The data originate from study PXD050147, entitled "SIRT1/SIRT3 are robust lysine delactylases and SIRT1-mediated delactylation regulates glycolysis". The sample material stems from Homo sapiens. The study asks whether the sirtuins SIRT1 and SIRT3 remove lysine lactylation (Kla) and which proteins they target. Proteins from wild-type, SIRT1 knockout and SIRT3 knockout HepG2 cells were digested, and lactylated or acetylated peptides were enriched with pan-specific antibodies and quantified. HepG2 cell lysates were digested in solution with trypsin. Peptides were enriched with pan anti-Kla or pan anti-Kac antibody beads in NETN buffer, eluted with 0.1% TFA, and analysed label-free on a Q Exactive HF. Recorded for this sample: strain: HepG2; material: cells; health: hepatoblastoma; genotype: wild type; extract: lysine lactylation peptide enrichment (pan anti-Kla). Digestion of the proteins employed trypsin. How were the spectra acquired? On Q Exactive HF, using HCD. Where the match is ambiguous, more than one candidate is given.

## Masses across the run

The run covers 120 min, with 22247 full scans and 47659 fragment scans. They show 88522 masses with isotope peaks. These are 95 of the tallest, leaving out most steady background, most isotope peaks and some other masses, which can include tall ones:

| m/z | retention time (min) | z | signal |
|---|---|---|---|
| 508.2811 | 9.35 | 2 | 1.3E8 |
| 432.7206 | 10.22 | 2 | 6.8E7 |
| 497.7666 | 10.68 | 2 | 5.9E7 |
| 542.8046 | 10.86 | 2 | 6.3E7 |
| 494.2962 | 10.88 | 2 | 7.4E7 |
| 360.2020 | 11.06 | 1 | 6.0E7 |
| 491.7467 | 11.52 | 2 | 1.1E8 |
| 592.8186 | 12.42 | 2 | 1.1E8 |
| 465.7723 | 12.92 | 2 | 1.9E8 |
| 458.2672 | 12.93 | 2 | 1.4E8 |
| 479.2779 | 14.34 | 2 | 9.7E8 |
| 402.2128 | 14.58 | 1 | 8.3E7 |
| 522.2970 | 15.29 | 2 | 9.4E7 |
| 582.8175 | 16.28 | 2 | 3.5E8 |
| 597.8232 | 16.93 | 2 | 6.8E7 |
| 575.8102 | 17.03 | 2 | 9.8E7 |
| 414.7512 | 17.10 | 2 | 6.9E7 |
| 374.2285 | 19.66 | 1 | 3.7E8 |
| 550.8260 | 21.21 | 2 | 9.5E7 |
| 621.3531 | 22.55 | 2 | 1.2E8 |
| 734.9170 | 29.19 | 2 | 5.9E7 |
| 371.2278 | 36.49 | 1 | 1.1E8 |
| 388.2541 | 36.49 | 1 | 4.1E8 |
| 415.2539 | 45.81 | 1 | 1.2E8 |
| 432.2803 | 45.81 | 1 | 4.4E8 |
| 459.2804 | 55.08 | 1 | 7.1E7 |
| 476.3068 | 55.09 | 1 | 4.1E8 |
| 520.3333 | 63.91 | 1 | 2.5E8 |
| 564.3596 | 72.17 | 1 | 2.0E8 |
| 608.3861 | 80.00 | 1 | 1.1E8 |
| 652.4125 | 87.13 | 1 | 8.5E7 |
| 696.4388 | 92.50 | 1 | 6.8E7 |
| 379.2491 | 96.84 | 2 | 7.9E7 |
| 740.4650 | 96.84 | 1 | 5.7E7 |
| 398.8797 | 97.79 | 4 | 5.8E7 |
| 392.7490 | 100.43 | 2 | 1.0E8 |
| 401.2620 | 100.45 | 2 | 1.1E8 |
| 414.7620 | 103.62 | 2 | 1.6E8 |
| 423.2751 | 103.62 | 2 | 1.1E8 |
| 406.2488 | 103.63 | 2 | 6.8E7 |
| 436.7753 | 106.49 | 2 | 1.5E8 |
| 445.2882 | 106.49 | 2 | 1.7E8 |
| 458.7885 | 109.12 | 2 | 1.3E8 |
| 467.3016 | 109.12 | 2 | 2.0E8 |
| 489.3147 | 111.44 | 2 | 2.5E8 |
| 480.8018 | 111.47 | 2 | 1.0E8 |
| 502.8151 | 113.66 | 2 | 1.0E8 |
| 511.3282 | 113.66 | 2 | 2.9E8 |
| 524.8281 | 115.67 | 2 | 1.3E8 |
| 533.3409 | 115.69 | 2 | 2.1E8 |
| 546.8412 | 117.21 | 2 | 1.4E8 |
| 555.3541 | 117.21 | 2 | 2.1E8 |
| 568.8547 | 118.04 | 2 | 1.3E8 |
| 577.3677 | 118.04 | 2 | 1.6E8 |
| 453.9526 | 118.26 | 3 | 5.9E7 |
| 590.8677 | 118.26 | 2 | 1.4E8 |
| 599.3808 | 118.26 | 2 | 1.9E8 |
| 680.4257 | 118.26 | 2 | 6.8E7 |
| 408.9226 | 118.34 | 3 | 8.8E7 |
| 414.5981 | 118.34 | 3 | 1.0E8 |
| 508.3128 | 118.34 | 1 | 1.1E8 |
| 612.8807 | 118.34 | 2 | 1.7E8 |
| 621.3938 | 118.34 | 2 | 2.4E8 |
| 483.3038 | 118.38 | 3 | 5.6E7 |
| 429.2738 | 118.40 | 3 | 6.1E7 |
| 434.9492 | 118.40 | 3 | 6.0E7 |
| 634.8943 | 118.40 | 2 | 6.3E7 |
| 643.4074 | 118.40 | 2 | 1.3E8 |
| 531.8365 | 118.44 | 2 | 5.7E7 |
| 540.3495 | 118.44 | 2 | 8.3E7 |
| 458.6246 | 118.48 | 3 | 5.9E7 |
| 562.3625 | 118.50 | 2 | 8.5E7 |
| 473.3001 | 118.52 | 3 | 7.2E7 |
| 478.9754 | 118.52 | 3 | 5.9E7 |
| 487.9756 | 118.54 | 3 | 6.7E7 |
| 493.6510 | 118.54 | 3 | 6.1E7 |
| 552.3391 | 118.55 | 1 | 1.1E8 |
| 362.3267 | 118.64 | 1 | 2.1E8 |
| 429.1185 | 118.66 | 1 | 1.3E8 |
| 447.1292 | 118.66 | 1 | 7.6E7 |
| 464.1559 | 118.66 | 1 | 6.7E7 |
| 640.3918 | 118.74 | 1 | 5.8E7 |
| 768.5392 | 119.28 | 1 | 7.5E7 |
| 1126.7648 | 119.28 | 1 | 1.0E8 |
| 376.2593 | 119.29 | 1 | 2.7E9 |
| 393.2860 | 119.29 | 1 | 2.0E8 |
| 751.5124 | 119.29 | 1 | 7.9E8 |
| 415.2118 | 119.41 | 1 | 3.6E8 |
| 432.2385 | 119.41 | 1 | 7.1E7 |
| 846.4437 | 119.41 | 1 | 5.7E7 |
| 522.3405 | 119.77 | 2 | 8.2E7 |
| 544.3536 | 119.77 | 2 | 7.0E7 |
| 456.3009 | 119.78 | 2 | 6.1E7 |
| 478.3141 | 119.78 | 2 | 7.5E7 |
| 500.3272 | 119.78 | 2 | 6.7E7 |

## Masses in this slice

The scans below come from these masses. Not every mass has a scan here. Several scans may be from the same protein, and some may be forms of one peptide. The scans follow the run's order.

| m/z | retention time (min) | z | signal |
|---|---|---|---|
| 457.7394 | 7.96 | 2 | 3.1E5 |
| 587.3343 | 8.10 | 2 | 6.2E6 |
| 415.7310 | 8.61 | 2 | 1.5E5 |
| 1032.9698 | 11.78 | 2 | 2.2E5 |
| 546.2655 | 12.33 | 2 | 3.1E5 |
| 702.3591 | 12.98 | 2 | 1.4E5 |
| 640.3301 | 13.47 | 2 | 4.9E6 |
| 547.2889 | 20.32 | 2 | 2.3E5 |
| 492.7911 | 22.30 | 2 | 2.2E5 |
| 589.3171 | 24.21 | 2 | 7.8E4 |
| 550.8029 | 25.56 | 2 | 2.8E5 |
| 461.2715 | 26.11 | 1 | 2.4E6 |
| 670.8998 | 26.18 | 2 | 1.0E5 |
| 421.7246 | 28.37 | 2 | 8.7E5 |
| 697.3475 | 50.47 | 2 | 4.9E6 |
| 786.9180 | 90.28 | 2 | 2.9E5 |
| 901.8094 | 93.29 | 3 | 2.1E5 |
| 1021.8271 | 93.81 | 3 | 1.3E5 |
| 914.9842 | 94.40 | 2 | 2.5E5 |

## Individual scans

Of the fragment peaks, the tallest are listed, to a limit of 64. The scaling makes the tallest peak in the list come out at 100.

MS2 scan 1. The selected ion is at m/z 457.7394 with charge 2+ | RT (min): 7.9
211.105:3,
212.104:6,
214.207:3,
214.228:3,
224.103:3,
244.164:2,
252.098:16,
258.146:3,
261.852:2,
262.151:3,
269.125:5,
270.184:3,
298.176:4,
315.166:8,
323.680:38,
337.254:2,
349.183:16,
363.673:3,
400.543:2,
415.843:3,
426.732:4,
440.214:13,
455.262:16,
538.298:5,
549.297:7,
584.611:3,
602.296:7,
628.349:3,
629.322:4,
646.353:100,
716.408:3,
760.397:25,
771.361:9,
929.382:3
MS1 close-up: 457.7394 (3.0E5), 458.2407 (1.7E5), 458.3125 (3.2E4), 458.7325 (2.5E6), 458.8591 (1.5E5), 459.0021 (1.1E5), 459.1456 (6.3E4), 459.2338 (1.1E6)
Suggested sequence: GPNPK(+72.02)SSR (0.90)
Assignments:
212.10,int PN
252.10,b3-NH3+
262.15,y2+
269.13,b3+
270.18,int PK(+72.02)-CO
298.18,int PK(+72.02)
315.17,y5-NH3++
323.68,y5++
349.18,y3+
549.30,y4+
628.35,y5-H2O+
629.32,y5-NH3+
646.35,y5+
760.40,y6+

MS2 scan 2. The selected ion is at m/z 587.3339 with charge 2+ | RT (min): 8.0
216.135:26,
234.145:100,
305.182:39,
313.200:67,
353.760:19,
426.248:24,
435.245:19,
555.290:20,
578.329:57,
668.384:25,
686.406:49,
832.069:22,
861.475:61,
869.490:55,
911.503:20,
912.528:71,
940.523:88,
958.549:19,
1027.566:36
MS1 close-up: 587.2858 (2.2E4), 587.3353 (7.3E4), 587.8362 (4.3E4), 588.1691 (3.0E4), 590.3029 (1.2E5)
Suggested sequence: unassigned

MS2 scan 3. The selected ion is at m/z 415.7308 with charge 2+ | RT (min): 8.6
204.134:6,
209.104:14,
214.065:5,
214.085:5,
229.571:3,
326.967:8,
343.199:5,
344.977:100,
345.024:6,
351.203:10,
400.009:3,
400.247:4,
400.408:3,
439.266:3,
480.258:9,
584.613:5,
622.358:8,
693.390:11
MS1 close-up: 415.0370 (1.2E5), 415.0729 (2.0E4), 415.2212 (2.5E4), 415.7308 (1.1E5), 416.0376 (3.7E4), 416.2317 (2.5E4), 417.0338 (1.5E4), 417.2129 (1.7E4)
Suggested sequence: HAAK(+72.02)FGK (0.90)
Assignments:
204.13,y2+
209.10,b2+
343.20,int AAK(+72.02)
351.20,y3+
480.26,b4+
622.36,y5+
693.39,y6+

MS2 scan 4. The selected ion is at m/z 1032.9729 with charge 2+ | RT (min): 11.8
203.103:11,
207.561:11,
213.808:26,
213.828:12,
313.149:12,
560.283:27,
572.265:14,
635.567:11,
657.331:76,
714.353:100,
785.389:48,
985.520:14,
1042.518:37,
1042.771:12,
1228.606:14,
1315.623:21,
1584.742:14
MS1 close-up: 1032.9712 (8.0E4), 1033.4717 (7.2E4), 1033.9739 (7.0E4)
Suggested sequence: TTQSGQM(+15.99)SGEGK(+72.02)AGPPGGSSR (0.40); something unlisted (0.60)
Assignments:
203.10,b2+
313.15,b3-H2O+
560.28,y6+
657.33,y7+
714.35,y8+
785.39,y9+
985.52,y10+
1042.52,y11+
1228.61,y13+
1315.62,y14+

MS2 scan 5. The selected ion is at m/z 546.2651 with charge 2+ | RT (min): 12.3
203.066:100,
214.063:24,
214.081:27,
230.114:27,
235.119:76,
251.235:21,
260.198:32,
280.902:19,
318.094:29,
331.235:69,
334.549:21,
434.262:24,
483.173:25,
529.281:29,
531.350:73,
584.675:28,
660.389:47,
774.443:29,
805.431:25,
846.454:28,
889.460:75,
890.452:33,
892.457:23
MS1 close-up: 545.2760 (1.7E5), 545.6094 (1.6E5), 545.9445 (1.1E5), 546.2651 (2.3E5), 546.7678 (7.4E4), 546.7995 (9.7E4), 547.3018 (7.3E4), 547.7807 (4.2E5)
Suggested sequence: SDDNEK(+72.02)ALK (0.90)
Assignments:
203.07,b2+
260.20,y2+
318.09,b3+
331.24,y3+
531.35,y4+
660.39,y5+
774.44,y6+
889.46,y7+

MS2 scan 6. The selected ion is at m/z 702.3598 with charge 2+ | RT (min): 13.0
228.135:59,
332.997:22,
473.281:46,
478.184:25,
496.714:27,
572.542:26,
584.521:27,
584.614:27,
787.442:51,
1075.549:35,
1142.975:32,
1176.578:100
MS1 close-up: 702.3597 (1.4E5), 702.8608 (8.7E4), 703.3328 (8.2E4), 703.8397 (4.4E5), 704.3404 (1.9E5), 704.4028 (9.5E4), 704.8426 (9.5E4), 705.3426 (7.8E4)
Suggested sequence: VQTC(+57.02)QNK(+72.02)AQVR (0.40); something unlisted (0.60)
Assignments:
228.14,b2+
473.28,y4+
787.44,y6+
1075.55,y8+
1176.58,y9+

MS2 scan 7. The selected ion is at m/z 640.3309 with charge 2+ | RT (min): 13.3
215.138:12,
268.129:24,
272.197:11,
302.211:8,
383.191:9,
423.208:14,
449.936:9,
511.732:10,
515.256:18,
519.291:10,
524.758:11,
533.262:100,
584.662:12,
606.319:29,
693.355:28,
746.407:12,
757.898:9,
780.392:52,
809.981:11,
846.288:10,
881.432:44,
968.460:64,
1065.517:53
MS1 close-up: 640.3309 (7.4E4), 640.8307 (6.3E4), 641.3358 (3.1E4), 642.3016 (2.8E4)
Suggested sequence: TLPSTSSSGSK(+72.02)R (0.85); something unlisted (0.15)
Assignments:
215.14,b2+
519.29,y4+
524.76,y10-NH3++
533.26,y10++
606.32,y5+
693.36,y6+
780.39,y7+
881.43,y8+
968.46,y9+
1065.52,y10+

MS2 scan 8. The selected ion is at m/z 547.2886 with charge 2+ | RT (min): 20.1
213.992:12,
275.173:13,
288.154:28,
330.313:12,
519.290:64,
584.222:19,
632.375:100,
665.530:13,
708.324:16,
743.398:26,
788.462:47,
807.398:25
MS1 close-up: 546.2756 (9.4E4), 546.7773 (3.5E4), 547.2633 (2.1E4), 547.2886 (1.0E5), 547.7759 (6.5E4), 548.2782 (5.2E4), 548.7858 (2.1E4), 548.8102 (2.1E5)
Suggested sequence: ASM(+15.99)GVLSGK(+72.02)R (0.40); something unlisted (0.60)
Assignments:
519.29,y4+
632.38,y5+
788.46,y7+

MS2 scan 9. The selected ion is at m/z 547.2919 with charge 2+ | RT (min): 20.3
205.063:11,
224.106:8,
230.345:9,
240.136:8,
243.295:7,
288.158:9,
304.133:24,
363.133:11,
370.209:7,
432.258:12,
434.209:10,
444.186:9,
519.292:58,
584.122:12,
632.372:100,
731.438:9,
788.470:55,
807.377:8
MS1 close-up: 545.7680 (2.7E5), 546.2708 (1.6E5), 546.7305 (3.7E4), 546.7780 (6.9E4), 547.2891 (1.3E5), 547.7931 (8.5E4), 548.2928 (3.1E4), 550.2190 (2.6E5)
Suggested sequence: ASM(+15.99)GVLSGK(+72.02)R (0.90)
Assignments:
205.06,int M(+15.99)G
304.13,int M(+15.99)GV
363.13,b4+
432.26,y3+
444.19,b5-H2O+
519.29,y4+
632.37,y5+
731.44,y6+
788.47,y7+

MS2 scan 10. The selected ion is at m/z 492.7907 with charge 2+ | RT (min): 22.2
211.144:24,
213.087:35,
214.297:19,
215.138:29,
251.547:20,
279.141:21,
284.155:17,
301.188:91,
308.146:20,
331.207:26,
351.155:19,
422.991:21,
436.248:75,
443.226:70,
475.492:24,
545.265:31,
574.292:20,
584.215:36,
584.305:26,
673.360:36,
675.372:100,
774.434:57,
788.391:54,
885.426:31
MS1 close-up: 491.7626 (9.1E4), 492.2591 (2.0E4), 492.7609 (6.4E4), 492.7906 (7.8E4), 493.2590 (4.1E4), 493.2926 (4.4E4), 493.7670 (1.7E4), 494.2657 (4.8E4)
Suggested sequence: LPVSSK(+72.02)PGK (0.85); something unlisted (0.15)
Assignments:
211.14,b2+
284.16,y3-NH3+
301.19,y3+
436.25,y8++
675.37,y6+
774.43,y7+

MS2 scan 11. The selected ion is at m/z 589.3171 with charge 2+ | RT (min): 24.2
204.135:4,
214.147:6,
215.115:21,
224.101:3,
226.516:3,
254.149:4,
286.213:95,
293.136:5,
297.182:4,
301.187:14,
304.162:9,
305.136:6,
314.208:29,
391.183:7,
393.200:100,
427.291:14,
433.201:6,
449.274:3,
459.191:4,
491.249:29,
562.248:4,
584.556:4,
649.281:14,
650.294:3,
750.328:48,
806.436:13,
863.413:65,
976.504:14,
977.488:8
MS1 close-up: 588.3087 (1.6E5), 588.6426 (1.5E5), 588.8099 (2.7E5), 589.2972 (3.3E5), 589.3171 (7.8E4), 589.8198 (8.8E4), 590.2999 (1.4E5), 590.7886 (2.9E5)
Suggested sequence: K(+72.02)LITSEEER at M+1 (0.90)
Assignments:
286.21,a2+
297.18,b2-NH3+
304.16,y2+
314.21,b2+
427.29,b3+
433.20,y3+
562.25,y4+
649.28,y5+
750.33,y6+
863.41,y7+
976.50,y8+

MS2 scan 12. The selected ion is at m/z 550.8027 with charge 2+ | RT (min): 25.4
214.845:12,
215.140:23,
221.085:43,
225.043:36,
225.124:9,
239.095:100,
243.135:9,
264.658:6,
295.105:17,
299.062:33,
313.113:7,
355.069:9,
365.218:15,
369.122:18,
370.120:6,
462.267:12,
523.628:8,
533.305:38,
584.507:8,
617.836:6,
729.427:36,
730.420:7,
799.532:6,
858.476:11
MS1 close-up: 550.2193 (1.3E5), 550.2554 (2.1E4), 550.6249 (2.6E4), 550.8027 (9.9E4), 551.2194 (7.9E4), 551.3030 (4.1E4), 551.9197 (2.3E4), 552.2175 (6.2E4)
Suggested sequence: EIEPVASK(+72.02)R (0.90)
Assignments:
215.14,a2+
225.12,b2-H2O+
243.14,b2+
365.22,y6++
462.27,y3+
533.31,y4+
729.43,y6+
858.48,y7+

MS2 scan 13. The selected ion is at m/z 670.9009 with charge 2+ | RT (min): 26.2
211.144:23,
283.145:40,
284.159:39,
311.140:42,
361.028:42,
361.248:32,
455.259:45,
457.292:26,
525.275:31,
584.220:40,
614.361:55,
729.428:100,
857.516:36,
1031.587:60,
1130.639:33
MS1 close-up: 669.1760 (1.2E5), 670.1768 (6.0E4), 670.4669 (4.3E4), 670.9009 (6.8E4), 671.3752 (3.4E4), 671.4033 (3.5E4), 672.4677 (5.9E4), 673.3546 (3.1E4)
Suggested sequence: LPVSSKPGK(+72.02)ISR (0.35); something unlisted (0.65)
Assignments:
211.14,b2+
284.16,int PVS
614.36,y11++
729.43,y6+
857.52,y7+
1031.59,y9+
1130.64,y10+

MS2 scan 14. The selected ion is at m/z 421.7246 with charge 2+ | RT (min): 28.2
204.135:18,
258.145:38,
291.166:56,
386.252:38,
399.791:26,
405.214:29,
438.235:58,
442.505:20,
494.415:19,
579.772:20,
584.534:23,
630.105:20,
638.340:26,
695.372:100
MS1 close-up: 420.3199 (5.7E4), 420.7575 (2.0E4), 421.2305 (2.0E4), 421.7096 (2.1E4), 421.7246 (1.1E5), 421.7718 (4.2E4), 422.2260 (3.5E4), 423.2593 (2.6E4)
Suggested sequence: FGK(+72.02)FSGK (0.90)
Assignments:
204.14,y2+
258.15,int GK(+72.02)
291.17,y3+
405.21,b3+
438.24,y4+
695.37,y6+

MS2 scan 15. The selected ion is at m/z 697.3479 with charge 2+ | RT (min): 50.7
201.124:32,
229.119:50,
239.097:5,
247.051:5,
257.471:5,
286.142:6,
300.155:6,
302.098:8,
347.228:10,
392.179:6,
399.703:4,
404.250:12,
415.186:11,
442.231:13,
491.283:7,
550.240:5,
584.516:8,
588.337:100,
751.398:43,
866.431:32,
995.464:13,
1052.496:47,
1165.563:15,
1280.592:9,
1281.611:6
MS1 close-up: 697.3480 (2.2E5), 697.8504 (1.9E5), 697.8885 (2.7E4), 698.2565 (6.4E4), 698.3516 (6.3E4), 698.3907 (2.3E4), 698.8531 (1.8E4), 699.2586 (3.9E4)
Suggested sequence: LDLGEDYPSGK(+72.02)K (0.90)
Assignments:
201.12,a2+
229.12,b2+
286.14,int DLG
300.16,int LGE
302.10,int GED
347.23,y2+
404.25,y3+
442.23,int PSGK(+72.02)
491.28,y4+
588.34,y5+
751.40,y6+
866.43,y7+
995.46,y8+
1052.50,y9+
1165.56,y10+
1280.59,y11+

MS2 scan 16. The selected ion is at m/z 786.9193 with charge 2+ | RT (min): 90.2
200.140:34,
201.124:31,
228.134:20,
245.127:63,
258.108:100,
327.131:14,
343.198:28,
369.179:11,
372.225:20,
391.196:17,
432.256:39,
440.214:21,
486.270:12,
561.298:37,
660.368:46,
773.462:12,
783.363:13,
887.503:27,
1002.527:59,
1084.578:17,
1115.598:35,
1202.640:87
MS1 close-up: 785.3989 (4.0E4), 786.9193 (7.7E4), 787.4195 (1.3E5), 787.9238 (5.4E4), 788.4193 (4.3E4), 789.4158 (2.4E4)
Suggested sequence: AADISLDNLVEGK(+72.02)R (0.90)
Assignments:
200.14,int NL-CO
201.12,int IS
228.13,int NL
258.11,b3+
432.26,y3+
440.21,b5-H2O+
561.30,y4+
660.37,y5+
773.46,y6+
783.36,b8-NH3+
887.50,y7+
1002.53,y8+
1115.60,y9+
1202.64,y10+

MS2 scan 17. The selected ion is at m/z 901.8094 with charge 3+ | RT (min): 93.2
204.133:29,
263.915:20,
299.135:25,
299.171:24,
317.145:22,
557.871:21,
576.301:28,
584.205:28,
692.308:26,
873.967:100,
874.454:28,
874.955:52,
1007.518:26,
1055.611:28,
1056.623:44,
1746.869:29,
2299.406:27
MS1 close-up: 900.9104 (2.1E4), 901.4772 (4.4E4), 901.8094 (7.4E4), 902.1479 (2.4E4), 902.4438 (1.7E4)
Suggested sequence: TTNIELQGVPNDEVHPLLGVK(+72.02)GDGK at M+1 (0.40); something unlisted (0.60)
Assignments:
204.13,y2+
299.14,b3-H2O+
299.17,int LQG
317.15,b3+
576.30,y5+
873.97,y16++
1007.52,y19-NH3++
1055.61,y10+
1056.62,y10+ isotope
1746.87,y16+

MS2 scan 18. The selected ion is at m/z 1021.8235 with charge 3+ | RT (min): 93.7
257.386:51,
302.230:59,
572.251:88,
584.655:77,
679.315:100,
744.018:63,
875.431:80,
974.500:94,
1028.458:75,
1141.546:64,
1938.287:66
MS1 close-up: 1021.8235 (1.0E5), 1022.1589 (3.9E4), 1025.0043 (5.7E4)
Suggested sequence: ELHGQNPVVTPC(+57.02)NK(+72.02)QFLSQFEM(+15.99)QSR at M+1 (0.40); something unlisted (0.60)
Assignments:
572.25,int PC(+57.02)NK(+72.02)
679.32,b6+
875.43,b8+
974.50,b9+
1028.46,y8+
1141.55,y9+

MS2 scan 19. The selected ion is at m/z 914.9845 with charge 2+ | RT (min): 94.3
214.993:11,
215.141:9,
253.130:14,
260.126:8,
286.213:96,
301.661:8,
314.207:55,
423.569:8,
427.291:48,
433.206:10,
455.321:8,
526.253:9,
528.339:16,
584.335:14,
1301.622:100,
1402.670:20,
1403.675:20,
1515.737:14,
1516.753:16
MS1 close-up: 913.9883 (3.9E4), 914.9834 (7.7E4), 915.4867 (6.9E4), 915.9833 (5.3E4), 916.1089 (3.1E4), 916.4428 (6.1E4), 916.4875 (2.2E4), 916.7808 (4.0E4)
Suggested sequence: K(+72.02)LLTPAEEVLTEEER (0.40); something unlisted (0.60)
Assignments:
215.14,int LT
286.21,a2+
314.21,b2+
427.29,b3+
433.21,y3+
526.25,int PAEEV
528.34,b4+
1301.62,y11+
1402.67,y12+
1403.68,y12+ isotope

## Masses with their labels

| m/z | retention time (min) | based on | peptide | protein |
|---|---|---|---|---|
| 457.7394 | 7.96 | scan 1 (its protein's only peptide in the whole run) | GPNPK(+72.02)SSR | UBTF (rests on one peptide) |
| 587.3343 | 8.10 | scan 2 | unknown | - |
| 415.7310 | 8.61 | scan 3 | HAAK(+72.02)FGK | RFC1 |
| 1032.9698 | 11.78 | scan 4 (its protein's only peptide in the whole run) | TTQSGQM(+15.99)SGEGK(+72.02)AGPPGGSSR (only a guess) | CPSF6, if the peptide is right (rests on one peptide) |
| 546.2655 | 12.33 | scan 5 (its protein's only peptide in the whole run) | SDDNEK(+72.02)ALK | AK2 (rests on one peptide) |
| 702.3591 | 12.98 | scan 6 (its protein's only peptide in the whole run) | VQTC(+57.02)QNK(+72.02)AQVR (only a guess) | APEX2, if the peptide is right (rests on one peptide) |
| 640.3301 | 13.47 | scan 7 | TLPSTSSSGSK(+72.02)R | NFIC |
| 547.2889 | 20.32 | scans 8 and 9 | ASM(+15.99)GVLSGK(+72.02)R | TP53BP1 |
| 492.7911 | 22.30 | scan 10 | LPVSSK(+72.02)PGK | RFC1 |
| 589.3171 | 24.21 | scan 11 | K(+72.02)LITSEEER at M+1 | TP53BP1 |
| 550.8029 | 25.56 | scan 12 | EIEPVASK(+72.02)R | RFC1 |
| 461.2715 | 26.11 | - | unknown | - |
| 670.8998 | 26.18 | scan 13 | LPVSSKPGK(+72.02)ISR (only a guess) | RFC1, if the peptide is right |
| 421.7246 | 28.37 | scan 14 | FGK(+72.02)FSGK | RFC1 |
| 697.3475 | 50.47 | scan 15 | LDLGEDYPSGK(+72.02)K | DHX15 |
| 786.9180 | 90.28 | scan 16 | AADISLDNLVEGK(+72.02)R | TP53BP1 |
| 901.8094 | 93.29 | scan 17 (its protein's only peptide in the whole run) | TTNIELQGVPNDEVHPLLGVK(+72.02)GDGK at M+1 (only a guess) | RBBP5, if the peptide is right (rests on one peptide) |
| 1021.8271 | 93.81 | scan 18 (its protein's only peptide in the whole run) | ELHGQNPVVTPC(+57.02)NK(+72.02)QFLSQFEM(+15.99)QSR at M+1 (only a guess) | CPSF6, if the peptide is right (rests on one peptide) |
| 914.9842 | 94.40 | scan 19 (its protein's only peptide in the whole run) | K(+72.02)LLTPAEEVLTEEER (only a guess) | TANGO6, if the peptide is right (rests on one peptide) |

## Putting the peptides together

- Scans 3, 10, 12 and 14: 4 peptides of Replication factor C subunit 1 (RFC1, P35251). These scans cover residues 89-97, 332-340 and 628-638 of its 1148 residues. Scan 13 may belong here too.
- Scans 9, 11 and 16: 3 peptides of TP53-binding protein 1 (TP53BP1, Q12888). These scans cover residues 1614-1627 and 1659-1677 of its 1972 residues. Scan 8 may belong here too.